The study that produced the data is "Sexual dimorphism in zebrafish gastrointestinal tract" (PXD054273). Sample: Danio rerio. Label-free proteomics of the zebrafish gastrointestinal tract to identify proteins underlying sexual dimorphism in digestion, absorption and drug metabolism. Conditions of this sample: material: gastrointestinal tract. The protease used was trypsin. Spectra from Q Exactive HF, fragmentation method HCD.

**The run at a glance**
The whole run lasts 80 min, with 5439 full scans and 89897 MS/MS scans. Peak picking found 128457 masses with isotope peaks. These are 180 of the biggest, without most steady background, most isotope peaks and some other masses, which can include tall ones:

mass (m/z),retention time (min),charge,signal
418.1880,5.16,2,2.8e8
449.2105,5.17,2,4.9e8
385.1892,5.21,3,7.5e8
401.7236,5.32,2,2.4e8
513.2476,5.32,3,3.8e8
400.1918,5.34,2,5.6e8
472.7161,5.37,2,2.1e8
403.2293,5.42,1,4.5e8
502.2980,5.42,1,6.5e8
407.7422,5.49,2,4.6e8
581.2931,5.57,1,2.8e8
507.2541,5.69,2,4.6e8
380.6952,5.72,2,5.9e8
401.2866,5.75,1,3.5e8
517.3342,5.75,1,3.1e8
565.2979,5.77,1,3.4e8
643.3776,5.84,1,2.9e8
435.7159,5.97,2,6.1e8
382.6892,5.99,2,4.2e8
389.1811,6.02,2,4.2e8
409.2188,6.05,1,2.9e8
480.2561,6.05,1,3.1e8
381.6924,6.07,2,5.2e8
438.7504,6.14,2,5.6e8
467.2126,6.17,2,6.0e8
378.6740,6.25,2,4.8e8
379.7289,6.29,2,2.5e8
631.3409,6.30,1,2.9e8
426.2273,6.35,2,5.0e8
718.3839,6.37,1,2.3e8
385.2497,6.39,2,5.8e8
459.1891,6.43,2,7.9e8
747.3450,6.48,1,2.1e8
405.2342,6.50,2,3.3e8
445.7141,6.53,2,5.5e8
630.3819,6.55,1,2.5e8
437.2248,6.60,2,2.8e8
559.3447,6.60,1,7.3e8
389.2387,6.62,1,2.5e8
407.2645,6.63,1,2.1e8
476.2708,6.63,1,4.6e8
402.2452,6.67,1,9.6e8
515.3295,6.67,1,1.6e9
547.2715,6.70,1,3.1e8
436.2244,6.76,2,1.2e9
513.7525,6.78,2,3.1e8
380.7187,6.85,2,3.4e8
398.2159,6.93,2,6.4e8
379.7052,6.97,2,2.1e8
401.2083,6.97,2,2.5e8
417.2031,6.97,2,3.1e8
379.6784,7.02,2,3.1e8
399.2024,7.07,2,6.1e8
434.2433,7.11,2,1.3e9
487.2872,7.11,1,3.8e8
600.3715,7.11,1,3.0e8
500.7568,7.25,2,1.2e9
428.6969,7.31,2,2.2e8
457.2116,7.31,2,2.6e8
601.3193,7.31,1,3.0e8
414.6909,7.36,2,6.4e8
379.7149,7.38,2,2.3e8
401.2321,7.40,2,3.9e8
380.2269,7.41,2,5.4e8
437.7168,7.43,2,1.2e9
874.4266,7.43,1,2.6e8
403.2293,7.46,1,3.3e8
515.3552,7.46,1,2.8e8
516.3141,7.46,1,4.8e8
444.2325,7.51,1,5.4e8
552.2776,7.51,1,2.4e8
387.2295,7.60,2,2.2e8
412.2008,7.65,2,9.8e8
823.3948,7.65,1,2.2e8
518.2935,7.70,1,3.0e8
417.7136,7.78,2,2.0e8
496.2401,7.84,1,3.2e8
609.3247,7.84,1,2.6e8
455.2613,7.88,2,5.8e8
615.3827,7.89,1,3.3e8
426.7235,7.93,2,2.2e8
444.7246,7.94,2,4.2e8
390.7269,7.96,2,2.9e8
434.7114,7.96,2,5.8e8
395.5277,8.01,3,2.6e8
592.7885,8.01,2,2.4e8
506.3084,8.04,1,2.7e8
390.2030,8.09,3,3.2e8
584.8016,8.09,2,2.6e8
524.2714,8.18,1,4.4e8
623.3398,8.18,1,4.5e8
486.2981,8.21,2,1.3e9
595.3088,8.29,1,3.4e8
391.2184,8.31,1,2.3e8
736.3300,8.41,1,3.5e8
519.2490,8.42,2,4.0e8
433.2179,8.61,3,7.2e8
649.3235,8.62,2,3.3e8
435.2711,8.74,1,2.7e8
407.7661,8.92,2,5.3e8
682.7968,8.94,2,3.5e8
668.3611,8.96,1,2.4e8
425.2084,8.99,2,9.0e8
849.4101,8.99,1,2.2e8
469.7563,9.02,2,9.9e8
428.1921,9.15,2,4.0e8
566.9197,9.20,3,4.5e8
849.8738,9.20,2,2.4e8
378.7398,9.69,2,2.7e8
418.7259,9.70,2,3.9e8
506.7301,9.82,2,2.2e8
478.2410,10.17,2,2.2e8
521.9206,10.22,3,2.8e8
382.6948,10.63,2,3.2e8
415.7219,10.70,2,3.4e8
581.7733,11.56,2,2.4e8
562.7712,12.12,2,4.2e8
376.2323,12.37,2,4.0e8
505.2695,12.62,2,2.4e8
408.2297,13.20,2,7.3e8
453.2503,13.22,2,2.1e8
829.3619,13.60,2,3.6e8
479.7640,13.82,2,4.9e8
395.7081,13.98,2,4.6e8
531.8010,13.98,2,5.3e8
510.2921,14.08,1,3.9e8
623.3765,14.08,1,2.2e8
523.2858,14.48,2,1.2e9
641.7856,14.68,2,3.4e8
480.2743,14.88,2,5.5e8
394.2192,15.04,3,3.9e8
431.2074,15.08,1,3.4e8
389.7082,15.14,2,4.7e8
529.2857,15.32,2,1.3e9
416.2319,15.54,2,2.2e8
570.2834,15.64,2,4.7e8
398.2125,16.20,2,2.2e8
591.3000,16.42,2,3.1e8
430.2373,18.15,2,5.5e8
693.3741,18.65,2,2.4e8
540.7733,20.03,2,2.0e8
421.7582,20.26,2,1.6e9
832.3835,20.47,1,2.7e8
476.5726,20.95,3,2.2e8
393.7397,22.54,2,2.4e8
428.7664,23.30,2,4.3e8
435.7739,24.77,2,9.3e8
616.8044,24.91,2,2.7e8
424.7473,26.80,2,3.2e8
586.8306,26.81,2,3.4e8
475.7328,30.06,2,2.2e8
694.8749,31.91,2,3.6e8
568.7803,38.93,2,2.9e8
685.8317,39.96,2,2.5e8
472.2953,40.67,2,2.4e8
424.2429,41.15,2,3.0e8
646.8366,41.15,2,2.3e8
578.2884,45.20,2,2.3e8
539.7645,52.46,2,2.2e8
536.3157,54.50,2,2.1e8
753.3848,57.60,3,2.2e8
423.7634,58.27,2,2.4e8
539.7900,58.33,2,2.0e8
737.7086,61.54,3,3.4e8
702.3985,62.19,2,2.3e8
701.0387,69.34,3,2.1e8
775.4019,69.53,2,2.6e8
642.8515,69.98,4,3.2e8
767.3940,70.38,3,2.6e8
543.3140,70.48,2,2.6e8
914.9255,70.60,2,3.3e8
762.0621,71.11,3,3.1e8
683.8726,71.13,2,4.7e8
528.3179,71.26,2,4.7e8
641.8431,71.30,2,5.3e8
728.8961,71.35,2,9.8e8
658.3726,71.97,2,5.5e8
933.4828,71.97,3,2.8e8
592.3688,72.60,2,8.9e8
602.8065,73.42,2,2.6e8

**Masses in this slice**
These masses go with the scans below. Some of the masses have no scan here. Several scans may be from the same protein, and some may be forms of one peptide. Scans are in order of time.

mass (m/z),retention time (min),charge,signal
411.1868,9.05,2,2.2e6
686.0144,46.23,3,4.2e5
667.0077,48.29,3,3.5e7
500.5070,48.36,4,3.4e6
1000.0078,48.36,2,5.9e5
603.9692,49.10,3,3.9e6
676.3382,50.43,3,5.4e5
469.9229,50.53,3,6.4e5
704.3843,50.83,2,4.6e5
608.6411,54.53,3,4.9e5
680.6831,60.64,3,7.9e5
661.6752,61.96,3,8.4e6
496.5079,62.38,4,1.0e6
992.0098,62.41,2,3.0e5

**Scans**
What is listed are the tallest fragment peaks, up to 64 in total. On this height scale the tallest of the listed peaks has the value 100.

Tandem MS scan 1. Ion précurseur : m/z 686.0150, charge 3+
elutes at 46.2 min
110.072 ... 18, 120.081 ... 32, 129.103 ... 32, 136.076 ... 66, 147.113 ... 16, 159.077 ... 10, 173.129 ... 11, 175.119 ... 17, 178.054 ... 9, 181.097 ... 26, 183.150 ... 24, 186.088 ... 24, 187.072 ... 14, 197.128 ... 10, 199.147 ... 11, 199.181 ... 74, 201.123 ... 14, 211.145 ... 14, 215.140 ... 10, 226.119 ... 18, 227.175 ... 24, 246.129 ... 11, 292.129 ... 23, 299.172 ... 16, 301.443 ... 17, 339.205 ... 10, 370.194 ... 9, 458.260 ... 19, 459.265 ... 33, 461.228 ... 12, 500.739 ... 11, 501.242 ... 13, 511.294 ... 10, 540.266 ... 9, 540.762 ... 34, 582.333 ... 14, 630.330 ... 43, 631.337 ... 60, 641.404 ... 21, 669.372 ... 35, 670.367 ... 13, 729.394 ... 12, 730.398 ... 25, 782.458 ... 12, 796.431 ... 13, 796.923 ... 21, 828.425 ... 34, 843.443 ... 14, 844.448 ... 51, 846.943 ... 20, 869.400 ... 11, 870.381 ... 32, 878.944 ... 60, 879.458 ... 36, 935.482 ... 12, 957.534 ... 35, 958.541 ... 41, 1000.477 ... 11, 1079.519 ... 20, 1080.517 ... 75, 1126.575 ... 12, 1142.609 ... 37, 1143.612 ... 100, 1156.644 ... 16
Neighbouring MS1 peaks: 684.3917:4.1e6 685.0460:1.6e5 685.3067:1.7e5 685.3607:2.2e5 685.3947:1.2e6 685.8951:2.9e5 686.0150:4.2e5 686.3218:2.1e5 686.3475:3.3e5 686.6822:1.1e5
Fragment assignments:
110.072 imm. H
120.081 imm. F
129.103 y(1)-H2O+
147.113 y(1)+
159.077 a(2)+
187.072 b(2)+
511.294 y(4)+
582.333 y(5)+
669.372 y(6)+
782.458 y(7)+
828.425 y(16)++
846.943 y(17)-CH4SO++
878.944 y(17)++
935.482 y(18)++
1156.644 y(11)+
Top hit: ADLTGM[+15.9949]TGHGGLFLSAVAH[+57.0215]K
P(correct): 40%
From: Leukocyte elastase inhibitor isoform X1 (serpinb1, A0AC58I2K6), if the peptide is right

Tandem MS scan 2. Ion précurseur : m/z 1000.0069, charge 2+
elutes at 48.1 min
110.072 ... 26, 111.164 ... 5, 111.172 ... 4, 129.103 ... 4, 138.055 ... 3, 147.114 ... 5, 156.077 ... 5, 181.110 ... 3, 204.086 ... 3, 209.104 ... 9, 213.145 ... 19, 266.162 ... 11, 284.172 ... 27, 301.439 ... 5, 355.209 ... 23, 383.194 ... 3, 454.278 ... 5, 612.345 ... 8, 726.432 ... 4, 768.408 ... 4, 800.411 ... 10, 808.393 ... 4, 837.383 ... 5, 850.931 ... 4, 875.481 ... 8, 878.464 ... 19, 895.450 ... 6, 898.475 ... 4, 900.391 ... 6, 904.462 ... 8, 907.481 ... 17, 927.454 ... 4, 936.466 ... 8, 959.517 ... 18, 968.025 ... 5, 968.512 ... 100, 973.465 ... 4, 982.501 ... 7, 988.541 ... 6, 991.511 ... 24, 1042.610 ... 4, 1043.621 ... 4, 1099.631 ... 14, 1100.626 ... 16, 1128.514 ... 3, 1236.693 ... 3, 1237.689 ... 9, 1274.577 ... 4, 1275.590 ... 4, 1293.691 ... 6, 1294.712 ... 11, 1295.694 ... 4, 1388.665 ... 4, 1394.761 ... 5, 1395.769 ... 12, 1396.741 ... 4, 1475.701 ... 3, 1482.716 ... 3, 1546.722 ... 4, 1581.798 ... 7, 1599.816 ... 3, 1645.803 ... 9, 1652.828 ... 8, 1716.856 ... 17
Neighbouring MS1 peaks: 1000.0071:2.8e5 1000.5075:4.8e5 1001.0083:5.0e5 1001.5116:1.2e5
Fragment assignments:
110.072 imm. H
129.103 y(1)-H2O+
147.114 y(1)+
266.162 y(2)-H2O+
284.172 y(2)+
355.209 y(3)+
383.194 b(4)-H2O+
454.278 y(4)+
612.345 y(6)+
898.475 y(18)-NH3++
900.391 b(9)+
991.511 prec-NH3++
1042.610 y(10)+
1043.621 y(10)+ 13C
1099.631 y(11)+
1100.626 y(11)+ 13C
1236.693 y(12)+
1274.577 b(13)+
1275.590 b(13)+ 13C
1293.691 y(13)+
1394.761 y(14)+
1581.798 y(16)-NH3+
Top hit: ADLTGM[+15.9949]TGHGGLFLSAVAHK
P(correct): 99%
From: Leukocyte elastase inhibitor isoform X1 (serpinb1, A0AC58I2K6)

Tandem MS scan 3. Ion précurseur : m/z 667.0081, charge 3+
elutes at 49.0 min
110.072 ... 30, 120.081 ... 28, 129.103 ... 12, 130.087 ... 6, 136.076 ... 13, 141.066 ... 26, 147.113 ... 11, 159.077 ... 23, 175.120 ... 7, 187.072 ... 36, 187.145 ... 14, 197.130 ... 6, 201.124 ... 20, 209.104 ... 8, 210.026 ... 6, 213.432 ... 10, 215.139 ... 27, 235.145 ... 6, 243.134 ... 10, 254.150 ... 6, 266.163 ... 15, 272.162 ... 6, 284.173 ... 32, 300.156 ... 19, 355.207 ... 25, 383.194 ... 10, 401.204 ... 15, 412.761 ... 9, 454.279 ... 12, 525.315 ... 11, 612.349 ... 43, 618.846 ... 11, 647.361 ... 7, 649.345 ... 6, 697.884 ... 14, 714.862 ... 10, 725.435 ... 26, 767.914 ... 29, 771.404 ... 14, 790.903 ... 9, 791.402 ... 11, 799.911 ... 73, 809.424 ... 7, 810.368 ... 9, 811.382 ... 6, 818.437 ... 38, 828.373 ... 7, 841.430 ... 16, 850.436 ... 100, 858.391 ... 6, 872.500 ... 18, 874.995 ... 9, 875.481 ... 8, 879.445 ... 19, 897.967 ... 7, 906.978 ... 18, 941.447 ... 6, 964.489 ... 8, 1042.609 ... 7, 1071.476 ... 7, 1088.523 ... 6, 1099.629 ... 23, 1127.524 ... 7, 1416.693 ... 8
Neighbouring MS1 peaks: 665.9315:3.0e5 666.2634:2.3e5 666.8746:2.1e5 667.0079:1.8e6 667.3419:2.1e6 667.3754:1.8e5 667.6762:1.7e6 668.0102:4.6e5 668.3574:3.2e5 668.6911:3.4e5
The same neutral mass as scan 2, at another charge. Recurring here: scan 2's y(1)+, y(2)+, y(3)+, y(4)+, y(6)+, y(10)+ and y(11)+.
Fragment assignments:
110.072 imm. H
120.081 imm. F
129.103 y(1)-H2O+
130.087 y(1)-NH3+
147.113 y(1)+
159.077 a(2)+
187.072 b(2)+
187.145 internal LT-CO
197.130 internal LT-H2O
201.124 internal LS
209.104 internal AH
215.139 internal LT
266.163 y(2)-H2O+
272.162 a(3)+
284.173 y(2)+
300.156 b(3)+
355.207 y(3)+
383.194 b(4)-H2O+
401.204 b(4)+
454.279 y(4)+
525.315 y(5)+
612.349 y(6)+
618.846 y(12)++
647.361 y(13)++
697.884 y(14)++
725.435 y(7)+
767.914 y(16)-CH4SO++
771.404 y(15)++
790.903 y(16)-H2O++
791.402 y(16)-NH3++
799.911 y(16)++
818.437 y(17)-CH4SO++
841.430 y(17)-H2O++
850.436 y(17)++
872.500 y(8)+
897.967 y(18)-H2O++
906.978 y(18)++
964.489 y(19)++
1042.609 y(10)+
1099.629 y(11)+
1127.524 b(12)+
Top hit: ADLTGM[+15.9949]TGHGGLFLSAVAHK
P(correct): 99%
From: Leukocyte elastase inhibitor isoform X1 (serpinb1, A0AC58I2K6)

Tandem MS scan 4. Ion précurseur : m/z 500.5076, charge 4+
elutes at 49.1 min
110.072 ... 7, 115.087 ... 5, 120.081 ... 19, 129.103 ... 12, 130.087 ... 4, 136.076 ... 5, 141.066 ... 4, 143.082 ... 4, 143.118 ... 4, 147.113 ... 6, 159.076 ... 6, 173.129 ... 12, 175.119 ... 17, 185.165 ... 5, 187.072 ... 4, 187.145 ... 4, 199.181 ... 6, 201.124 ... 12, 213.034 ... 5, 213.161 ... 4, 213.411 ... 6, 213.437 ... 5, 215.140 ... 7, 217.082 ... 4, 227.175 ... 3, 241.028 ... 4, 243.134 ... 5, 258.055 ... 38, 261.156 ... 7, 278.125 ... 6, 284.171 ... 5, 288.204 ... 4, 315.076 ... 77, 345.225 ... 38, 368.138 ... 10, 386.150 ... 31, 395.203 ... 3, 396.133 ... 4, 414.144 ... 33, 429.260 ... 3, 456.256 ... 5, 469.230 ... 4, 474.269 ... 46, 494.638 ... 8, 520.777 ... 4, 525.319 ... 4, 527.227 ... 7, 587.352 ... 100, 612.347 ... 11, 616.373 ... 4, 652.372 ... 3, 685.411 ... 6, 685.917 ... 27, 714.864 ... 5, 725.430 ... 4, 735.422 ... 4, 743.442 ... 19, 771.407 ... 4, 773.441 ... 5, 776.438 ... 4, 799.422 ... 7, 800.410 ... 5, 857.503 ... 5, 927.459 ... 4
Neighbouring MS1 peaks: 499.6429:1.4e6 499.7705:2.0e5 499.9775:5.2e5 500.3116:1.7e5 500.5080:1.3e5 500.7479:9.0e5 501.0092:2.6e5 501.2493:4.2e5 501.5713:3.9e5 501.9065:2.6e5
The same neutral mass as scan 3, in a different charge state and at about the same time. Recurring here: scan 3's b(2)+, y(1)+, y(2)+, y(5)+, y(6)+, y(7)+ and y(15)++.
Fragment assignments:
110.072 imm. H
120.081 imm. F
129.103 y(1)-H2O+
130.087 y(1)-NH3+
147.113 y(1)+
159.076 a(2)+
187.072 b(2)+
284.171 y(2)+
525.319 y(5)+
612.347 y(6)+
725.430 y(7)+
771.407 y(15)++
Top hit: ADLTGM[+15.9949]TGHGGLFLSAVAHK
P(correct): 90%
From: Leukocyte elastase inhibitor isoform X1 (serpinb1, A0AC58I2K6)

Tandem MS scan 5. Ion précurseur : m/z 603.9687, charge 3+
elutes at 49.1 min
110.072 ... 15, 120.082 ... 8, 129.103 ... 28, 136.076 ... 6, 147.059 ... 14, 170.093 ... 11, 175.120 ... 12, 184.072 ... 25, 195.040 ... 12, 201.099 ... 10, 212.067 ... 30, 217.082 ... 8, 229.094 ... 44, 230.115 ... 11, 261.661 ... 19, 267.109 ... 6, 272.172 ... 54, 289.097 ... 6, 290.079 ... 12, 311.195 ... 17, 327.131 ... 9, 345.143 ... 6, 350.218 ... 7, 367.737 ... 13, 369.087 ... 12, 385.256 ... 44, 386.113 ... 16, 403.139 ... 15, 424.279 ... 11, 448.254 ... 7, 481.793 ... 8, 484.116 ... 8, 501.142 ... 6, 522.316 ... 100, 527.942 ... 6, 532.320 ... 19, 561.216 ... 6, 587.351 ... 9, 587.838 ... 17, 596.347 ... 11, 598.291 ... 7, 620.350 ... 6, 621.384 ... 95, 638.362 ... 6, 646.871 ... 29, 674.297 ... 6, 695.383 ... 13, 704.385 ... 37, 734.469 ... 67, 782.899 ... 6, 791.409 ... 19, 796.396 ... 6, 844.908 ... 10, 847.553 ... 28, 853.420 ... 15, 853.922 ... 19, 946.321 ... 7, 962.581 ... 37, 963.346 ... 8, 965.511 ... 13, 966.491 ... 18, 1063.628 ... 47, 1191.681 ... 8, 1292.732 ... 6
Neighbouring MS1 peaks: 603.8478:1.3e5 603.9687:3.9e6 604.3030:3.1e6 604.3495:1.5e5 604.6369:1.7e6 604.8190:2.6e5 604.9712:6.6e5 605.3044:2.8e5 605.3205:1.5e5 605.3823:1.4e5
Fragment assignments: none
Top hit: unknown

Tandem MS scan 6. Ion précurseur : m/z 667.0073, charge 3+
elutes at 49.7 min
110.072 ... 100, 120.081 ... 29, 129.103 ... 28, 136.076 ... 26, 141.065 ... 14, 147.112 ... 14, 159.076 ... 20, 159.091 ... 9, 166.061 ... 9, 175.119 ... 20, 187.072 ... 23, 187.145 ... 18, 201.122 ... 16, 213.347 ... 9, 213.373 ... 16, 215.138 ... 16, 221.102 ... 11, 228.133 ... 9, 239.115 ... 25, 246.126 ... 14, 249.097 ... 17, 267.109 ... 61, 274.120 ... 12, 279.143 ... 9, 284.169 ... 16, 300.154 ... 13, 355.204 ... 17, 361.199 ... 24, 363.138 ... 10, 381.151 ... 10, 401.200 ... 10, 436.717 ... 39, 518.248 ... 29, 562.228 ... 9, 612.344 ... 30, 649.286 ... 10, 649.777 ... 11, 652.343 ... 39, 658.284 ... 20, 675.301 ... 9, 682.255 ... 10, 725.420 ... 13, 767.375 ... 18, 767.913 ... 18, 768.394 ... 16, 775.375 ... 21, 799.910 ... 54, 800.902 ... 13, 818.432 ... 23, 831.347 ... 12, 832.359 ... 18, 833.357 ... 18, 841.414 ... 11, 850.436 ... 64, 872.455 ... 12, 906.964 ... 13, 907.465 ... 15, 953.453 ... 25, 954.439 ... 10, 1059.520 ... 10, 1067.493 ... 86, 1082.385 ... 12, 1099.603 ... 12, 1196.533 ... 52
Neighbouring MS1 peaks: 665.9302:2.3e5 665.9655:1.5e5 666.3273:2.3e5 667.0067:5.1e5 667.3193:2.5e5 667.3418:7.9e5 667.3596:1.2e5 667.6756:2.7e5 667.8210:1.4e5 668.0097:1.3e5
Same neutral mass as scan 2, in a different charge state, but 2 min later. Shared peaks include that scan's y(1)+, y(2)+, y(3)+ and y(6)+.
Fragment assignments:
110.072 imm. H
120.081 imm. F
129.103 y(1)-H2O+
147.112 y(1)+
159.076 a(2)+
187.072 b(2)+
228.133 internal GGL
284.169 y(2)+
300.154 b(3)+
355.204 y(3)+
401.200 b(4)+
612.344 y(6)+
725.420 y(7)+
799.910 y(16)++
818.432 y(17)-CH4SO++
841.414 y(17)-H2O++
850.436 y(17)++
906.964 y(18)++
907.465 y(18)++ 13C
1099.603 y(11)+
Top hit: ADLTGM[+15.9949]TGHGGLFLSAVAHK
P(correct): 90%
From: Leukocyte elastase inhibitor isoform X1 (serpinb1, A0AC58I2K6)

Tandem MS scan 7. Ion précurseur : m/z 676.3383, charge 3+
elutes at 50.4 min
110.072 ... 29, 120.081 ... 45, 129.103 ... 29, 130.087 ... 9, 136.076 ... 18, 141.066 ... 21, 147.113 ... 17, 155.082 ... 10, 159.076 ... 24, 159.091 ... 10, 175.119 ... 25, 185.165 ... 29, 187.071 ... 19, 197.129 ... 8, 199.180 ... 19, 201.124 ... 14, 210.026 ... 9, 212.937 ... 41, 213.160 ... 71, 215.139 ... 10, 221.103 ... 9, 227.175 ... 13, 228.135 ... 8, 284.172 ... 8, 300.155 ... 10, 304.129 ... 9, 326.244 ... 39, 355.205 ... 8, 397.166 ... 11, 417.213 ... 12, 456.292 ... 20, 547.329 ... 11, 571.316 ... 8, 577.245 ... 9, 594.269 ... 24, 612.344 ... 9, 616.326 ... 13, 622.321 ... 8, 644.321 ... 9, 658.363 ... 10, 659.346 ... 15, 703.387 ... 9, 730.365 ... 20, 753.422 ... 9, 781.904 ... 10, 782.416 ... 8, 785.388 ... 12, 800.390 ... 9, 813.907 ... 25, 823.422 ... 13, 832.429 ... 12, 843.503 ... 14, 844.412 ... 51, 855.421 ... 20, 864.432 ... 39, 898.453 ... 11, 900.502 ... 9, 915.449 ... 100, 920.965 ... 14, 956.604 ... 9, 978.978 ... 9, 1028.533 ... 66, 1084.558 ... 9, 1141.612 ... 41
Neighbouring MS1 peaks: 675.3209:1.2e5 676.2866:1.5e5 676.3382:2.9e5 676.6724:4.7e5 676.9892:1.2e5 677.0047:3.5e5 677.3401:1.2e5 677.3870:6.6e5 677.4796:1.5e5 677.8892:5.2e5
Fragment assignments:
110.072 imm. H
120.081 imm. F
129.103 y(1)-H2O+
130.087 y(1)-NH3+
147.113 y(1)+
159.076 a(2)+
187.071 b(2)+
228.135 internal GGL
284.172 y(2)+
300.155 b(3)+
355.205 y(3)+
622.321 y(6)-H2O+
753.422 y(7)+
781.904 y(16)-CH4SO++
785.388 y(15)++
813.907 y(16)++
832.429 y(17)-CH4SO++
855.421 y(17)-H2O++
864.432 y(17)++
900.502 y(8)+
920.965 y(18)++
Top hit: ADLTGM[+15.9949]TGHGGLFLS[+27.9949]AVAHK
P(correct): 30%
From: Leukocyte elastase inhibitor isoform X1 (serpinb1, A0AC58I2K6), if the peptide is right

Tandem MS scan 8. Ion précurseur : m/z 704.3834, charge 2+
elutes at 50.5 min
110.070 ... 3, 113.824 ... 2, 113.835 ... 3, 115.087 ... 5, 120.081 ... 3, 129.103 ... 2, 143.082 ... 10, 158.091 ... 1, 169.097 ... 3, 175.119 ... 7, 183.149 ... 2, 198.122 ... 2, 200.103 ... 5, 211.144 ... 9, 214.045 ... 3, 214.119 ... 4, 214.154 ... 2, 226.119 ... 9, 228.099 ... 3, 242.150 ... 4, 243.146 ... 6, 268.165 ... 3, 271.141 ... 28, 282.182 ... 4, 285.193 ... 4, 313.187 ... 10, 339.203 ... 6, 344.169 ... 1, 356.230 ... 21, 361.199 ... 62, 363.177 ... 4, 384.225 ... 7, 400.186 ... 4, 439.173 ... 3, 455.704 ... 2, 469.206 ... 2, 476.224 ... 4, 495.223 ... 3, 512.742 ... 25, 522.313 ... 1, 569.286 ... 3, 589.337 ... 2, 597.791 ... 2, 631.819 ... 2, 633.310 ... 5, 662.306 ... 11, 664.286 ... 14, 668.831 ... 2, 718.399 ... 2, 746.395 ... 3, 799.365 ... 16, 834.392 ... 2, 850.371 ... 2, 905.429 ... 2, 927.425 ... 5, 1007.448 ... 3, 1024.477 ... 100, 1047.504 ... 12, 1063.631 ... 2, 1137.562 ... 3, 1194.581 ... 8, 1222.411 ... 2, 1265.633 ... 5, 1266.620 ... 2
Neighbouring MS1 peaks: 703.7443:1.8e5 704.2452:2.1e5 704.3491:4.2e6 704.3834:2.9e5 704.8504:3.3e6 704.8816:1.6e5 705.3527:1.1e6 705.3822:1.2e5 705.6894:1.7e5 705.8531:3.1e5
Fragment assignments: none
Top hit: none found

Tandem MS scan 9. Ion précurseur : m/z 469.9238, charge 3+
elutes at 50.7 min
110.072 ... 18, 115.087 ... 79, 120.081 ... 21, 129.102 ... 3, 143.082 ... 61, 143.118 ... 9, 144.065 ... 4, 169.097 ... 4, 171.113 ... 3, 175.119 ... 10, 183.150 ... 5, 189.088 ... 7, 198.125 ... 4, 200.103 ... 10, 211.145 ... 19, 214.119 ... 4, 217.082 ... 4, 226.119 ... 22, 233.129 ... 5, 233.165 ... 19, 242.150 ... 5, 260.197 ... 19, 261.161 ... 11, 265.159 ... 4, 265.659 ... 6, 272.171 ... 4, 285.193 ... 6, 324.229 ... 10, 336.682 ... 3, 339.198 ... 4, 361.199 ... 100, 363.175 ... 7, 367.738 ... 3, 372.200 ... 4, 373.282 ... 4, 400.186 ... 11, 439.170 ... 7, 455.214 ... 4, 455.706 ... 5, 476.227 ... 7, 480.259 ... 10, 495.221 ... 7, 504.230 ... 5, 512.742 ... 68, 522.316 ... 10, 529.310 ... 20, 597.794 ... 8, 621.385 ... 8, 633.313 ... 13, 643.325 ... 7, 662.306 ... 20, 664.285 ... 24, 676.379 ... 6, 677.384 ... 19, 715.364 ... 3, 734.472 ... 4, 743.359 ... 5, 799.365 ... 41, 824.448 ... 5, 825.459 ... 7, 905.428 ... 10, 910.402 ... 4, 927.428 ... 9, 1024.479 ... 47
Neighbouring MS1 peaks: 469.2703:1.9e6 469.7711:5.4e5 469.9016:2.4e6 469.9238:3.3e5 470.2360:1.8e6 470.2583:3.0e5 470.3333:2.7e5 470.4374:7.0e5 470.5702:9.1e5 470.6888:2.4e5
Fragment assignments:
110.072 imm. H
175.119 y(1)+
189.088 a(2)+
217.082 b(2)+
272.171 y(2)+
367.738 y(6)++
522.316 y(4)+
621.385 y(5)+
734.472 y(6)+
Top hit: DTQTDIIVHLPR
P(correct): 60%
From: Leukocyte elastase inhibitor isoform X1 (serpinb1, A0AC58I2K6), if the peptide is right

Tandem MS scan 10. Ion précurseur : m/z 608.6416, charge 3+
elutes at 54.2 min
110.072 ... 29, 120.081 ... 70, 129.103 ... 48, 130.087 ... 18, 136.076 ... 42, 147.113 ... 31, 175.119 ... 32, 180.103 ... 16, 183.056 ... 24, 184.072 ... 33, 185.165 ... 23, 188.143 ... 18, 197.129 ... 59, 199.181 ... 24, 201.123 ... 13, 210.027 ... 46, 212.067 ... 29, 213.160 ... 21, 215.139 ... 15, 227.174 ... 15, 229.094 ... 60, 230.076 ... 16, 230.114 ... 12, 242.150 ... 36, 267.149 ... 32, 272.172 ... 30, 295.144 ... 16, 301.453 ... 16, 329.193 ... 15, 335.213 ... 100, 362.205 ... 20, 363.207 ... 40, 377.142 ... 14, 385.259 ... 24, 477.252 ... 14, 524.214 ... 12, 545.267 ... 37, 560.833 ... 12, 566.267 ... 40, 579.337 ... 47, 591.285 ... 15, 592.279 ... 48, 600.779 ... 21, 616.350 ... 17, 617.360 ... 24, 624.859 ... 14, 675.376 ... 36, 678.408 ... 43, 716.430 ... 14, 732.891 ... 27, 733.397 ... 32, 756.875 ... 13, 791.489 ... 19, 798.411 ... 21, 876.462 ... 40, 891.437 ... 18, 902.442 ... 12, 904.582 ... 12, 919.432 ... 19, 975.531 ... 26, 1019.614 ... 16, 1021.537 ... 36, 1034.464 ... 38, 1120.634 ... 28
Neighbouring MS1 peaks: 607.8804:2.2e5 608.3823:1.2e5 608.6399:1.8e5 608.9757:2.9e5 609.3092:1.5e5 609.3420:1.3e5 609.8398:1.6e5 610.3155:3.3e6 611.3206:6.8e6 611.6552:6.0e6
Fragment assignments:
110.072 imm. H
175.119 y(1)+
212.067 b(2)-NH3+
229.094 b(2)+
272.172 y(2)+
385.259 y(3)+
560.833 y(9)++
579.337 y(4)+
616.350 y(10)-NH3++
624.859 y(10)++
675.376 y(11)++
678.408 y(5)+
732.891 y(12)++
733.397 y(12)++ 13C
791.489 y(6)+
798.411 y(13)++
904.582 y(7)+
1019.614 y(8)+
1120.634 y(9)+
Top hit: NNMDTQTDIIVH[+57.0215]LPR
P(correct): 90%
From: Leukocyte elastase inhibitor isoform X1 (serpinb1, A0AC58I2K6)

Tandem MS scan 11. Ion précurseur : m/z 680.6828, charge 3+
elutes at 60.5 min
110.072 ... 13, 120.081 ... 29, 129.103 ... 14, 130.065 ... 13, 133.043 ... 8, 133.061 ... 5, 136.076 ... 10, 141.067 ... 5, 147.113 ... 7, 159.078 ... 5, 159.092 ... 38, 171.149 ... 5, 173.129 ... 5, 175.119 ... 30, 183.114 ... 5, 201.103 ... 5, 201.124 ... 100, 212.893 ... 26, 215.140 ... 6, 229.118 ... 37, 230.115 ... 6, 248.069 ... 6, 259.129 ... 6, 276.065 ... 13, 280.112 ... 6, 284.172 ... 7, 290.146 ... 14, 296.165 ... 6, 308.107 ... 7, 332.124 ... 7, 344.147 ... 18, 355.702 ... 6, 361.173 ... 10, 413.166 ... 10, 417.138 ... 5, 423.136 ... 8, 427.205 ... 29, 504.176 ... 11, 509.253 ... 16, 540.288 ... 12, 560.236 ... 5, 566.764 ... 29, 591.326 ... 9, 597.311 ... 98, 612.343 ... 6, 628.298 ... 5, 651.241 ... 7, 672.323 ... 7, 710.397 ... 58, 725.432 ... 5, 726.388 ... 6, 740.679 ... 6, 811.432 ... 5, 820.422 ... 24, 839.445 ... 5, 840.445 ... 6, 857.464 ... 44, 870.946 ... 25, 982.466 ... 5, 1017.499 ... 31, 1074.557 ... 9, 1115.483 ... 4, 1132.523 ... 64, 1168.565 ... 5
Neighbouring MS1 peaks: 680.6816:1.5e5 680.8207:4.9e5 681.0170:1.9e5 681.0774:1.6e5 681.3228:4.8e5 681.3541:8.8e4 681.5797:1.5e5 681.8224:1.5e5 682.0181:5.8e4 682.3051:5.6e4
Fragment assignments:
110.072 imm. H
120.081 imm. F
129.103 y(1)-H2O+
147.113 y(1)+
159.078 a(2)+
284.172 y(2)+
612.343 y(6)+
725.432 y(7)+
726.388 y(14)++
820.422 y(16)++
870.946 y(17)++
Top hit: ADLTGMTGH[+57.0215]GGLFLSAVAHK
P(correct): 35%
From: Leukocyte elastase inhibitor isoform X1 (serpinb1, A0AC58I2K6), if the peptide is right

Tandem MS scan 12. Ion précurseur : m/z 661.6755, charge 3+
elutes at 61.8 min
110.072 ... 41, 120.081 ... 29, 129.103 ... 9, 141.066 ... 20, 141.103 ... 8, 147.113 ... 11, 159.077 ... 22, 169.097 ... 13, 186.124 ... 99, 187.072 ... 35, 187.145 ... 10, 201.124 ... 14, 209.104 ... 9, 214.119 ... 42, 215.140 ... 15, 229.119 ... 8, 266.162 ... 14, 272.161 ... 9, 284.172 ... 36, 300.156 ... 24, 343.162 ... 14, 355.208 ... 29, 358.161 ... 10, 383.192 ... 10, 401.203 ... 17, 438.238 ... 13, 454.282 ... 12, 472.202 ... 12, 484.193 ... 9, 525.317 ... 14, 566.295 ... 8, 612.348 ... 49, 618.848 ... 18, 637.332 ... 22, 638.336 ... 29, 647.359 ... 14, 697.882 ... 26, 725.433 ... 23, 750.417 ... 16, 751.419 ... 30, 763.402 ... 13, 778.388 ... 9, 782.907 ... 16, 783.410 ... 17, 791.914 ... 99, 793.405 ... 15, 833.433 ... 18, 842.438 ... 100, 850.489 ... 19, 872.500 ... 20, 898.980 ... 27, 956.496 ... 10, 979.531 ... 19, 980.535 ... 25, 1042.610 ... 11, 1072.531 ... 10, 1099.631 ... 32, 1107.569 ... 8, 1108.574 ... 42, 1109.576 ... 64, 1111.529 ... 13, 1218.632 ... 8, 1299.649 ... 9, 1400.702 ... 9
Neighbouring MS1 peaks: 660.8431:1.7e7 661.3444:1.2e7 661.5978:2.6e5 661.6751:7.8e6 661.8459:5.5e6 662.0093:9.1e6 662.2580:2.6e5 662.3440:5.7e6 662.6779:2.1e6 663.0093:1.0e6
Compared with scan 2, the neutral mass is about 15.99 Da lighter. Recurring here: that scan's y(1)+, y(2)+, y(3)+, y(4)+, y(6)+, y(10)+ and y(11)+.
Fragment assignments:
110.072 imm. H
120.081 imm. F
129.103 y(1)-H2O+
147.113 y(1)+
159.077 a(2)+
187.072 b(2)+
187.145 internal LT-CO
201.124 internal LS
209.104 internal AH
215.140 internal LT
229.119 internal DL
266.162 y(2)-H2O+
272.161 a(3)+
284.172 y(2)+
300.156 b(3)+
355.208 y(3)+
383.192 b(4)-H2O+
401.203 b(4)+
454.282 y(4)+
525.317 y(5)+
612.348 y(6)+
618.848 y(12)++
647.359 y(13)++
697.882 y(14)++
725.433 y(7)+
763.402 y(15)++
782.907 y(16)-H2O++
783.410 y(16)-H2O++ 13C
791.914 y(16)++
833.433 y(17)-H2O++
842.438 y(17)++
872.500 y(8)+
898.980 y(18)++
956.496 y(19)++
1042.610 y(10)+
1099.631 y(11)+
1111.529 b(12)+
Top hit: ADLTGMTGHGGLFLSAVAHK
P(correct): 99%
From: Leukocyte elastase inhibitor isoform X1 (serpinb1, A0AC58I2K6)

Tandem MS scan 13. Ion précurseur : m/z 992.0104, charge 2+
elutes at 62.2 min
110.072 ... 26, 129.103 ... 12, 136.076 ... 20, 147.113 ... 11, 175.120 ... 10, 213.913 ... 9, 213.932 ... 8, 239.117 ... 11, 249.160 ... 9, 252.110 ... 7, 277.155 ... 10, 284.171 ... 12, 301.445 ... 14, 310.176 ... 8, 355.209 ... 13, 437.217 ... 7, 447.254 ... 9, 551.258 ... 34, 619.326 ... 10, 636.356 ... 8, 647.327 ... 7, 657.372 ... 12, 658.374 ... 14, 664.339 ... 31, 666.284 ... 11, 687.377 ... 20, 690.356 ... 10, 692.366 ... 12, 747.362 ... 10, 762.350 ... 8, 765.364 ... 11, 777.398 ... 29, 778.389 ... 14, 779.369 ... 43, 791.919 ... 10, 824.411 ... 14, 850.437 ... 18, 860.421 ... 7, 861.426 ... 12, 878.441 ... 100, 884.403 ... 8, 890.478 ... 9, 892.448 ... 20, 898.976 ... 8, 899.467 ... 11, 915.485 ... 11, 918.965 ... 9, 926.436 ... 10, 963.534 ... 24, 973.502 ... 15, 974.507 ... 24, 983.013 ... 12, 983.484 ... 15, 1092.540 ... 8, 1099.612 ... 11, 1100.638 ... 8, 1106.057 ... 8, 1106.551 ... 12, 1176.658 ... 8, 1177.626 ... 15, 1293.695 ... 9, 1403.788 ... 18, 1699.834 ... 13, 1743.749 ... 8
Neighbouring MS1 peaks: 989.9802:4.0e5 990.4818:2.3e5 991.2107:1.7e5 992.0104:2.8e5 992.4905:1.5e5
The same neutral mass as scan 12, at another charge and at about the same time. Shared peaks include scan 12's y(1)+, y(2)+, y(3)+, y(11)+, y(16)++ and y(18)++.
Fragment assignments:
110.072 imm. H
129.103 y(1)-H2O+
147.113 y(1)+
252.110 internal GHG
284.171 y(2)+
355.209 y(3)+
765.364 b(16)++
791.919 y(16)++
850.437 b(18)++
884.403 b(9)+
890.478 y(18)-NH3++
898.976 y(18)++
918.965 b(19)++
983.013 prec-H2O++
983.484 prec-NH3++
1099.612 y(11)+
1293.695 y(13)+
1699.834 b(18)+
Top hit: ADLTGMTGHGGLFLSAVAHK
P(correct): 90%
From: Leukocyte elastase inhibitor isoform X1 (serpinb1, A0AC58I2K6)

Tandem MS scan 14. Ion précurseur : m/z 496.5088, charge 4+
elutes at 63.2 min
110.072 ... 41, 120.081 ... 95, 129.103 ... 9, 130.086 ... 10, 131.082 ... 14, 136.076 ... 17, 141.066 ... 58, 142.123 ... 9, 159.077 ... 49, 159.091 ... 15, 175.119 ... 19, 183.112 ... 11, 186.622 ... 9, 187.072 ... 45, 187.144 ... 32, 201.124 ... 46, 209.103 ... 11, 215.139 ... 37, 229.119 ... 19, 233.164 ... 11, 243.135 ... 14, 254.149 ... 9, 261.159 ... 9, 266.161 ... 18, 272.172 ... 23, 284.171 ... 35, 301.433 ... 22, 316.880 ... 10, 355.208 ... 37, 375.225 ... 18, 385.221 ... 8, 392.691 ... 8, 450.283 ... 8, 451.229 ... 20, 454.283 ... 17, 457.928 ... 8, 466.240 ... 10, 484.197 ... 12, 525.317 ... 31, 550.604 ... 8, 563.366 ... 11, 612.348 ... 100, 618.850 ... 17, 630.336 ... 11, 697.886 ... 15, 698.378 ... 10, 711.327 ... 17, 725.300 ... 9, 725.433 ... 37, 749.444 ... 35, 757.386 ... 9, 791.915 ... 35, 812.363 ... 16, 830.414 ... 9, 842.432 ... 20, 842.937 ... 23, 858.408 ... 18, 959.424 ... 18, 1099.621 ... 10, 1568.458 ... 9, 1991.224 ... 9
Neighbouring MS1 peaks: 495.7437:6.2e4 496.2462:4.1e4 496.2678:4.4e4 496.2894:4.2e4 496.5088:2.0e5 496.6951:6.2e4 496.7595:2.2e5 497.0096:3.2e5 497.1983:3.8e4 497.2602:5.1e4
Same neutral mass as scan 13, at another charge. Recurring here: scan 13's y(2)+, y(3)+, y(11)+ and y(16)++.
Fragment assignments:
110.072 imm. H
120.081 imm. F
129.103 y(1)-H2O+
130.086 y(1)-NH3+
159.077 a(2)+
183.112 internal LS-H2O
187.072 b(2)+
187.144 internal LT-CO
201.124 internal LS
209.103 internal AH
215.139 internal LT
229.119 internal DL
233.164 internal LF-CO
261.159 internal LF
266.161 y(2)-H2O+
284.171 y(2)+
355.208 y(3)+
454.283 y(4)+
525.317 y(5)+
612.348 y(6)+
618.850 y(12)++
697.886 y(14)++
725.433 y(7)+
791.915 y(16)++
842.432 y(17)++
842.937 y(17)++ 13C
1099.621 y(11)+
Top hit: ADLTGMTGHGGLFLSAVAHK
P(correct): 99%
From: Leukocyte elastase inhibitor isoform X1 (serpinb1, A0AC58I2K6)

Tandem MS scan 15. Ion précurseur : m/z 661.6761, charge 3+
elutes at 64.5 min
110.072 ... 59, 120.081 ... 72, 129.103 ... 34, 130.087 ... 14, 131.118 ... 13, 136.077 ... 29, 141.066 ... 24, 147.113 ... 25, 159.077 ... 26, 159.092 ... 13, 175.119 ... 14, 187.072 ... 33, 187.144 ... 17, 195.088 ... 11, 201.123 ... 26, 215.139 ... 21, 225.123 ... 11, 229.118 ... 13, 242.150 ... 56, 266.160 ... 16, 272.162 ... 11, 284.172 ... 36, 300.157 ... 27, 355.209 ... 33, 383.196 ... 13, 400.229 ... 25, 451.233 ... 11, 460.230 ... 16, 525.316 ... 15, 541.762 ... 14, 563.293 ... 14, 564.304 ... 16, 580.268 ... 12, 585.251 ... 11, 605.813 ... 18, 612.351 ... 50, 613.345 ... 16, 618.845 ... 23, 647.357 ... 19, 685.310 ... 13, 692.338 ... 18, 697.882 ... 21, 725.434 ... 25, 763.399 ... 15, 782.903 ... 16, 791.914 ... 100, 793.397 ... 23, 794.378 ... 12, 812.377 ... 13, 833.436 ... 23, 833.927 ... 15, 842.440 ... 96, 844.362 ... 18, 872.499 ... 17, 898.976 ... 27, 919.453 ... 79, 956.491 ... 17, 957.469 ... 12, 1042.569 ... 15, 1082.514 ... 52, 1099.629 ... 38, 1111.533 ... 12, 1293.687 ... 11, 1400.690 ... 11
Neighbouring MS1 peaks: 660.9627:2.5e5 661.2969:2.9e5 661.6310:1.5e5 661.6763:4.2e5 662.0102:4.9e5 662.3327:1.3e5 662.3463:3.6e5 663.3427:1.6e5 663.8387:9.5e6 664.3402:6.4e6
Same neutral mass as scan 13, at another charge, but 2 min later. Shared peaks include scan 13's y(1)+, y(2)+, y(3)+, y(11)+, y(16)++ and y(18)++.
Fragment assignments:
110.072 imm. H
120.081 imm. F
129.103 y(1)-H2O+
130.087 y(1)-NH3+
147.113 y(1)+
159.077 a(2)+
187.072 b(2)+
187.144 internal LT-CO
195.088 internal GH
201.123 internal LS
215.139 internal LT
229.118 internal DL
242.150 internal AVA
266.160 y(2)-H2O+
272.162 a(3)+
284.172 y(2)+
300.157 b(3)+
355.209 y(3)+
383.196 b(4)-H2O+
525.316 y(5)+
612.351 y(6)+
618.845 y(12)++
647.357 y(13)++
697.882 y(14)++
725.434 y(7)+
763.399 y(15)++
782.903 y(16)-H2O++
791.914 y(16)++
833.436 y(17)-H2O++
833.927 y(17)-NH3++
842.440 y(17)++
872.499 y(8)+
898.976 y(18)++
956.491 y(19)++
1099.629 y(11)+
1111.533 b(12)+
Top hit: ADLTGMTGHGGLFLSAVAHK
P(correct): 99%
From: Leukocyte elastase inhibitor isoform X1 (serpinb1, A0AC58I2K6)

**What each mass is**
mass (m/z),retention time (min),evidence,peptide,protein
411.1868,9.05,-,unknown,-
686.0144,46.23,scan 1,ADLTGM[+15.9949]TGHGGLFLSAVAH[+57.0215]K (only a guess),"serpinb1, if the peptide is right"
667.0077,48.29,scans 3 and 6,ADLTGM[+15.9949]TGHGGLFLSAVAHK,serpinb1
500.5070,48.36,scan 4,ADLTGM[+15.9949]TGHGGLFLSAVAHK,serpinb1
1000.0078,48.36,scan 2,ADLTGM[+15.9949]TGHGGLFLSAVAHK,serpinb1
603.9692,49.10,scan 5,unknown,-
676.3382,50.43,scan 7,ADLTGM[+15.9949]TGHGGLFLS[+27.9949]AVAHK (only a guess),"serpinb1, if the peptide is right"
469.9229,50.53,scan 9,DTQTDIIVHLPR (uncertain),"serpinb1, if the peptide is right"
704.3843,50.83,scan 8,unknown,-
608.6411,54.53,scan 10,NNMDTQTDIIVH[+57.0215]LPR,serpinb1
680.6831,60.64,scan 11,ADLTGMTGH[+57.0215]GGLFLSAVAHK (only a guess),"serpinb1, if the peptide is right"
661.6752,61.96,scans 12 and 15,ADLTGMTGHGGLFLSAVAHK,serpinb1
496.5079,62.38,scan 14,ADLTGMTGHGGLFLSAVAHK,serpinb1
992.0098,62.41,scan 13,ADLTGMTGHGGLFLSAVAHK,serpinb1

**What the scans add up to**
- Scans 2, 3, 4, 6, 10, 12, 13, 14 and 15: 2 peptides of Leukocyte elastase inhibitor isoform X1 (serpinb1, A0AC58I2K6). These scans cover residues 262-276 and 303-322 of its 380 residues. Scans 1, 7, 9 and 11 may belong here too.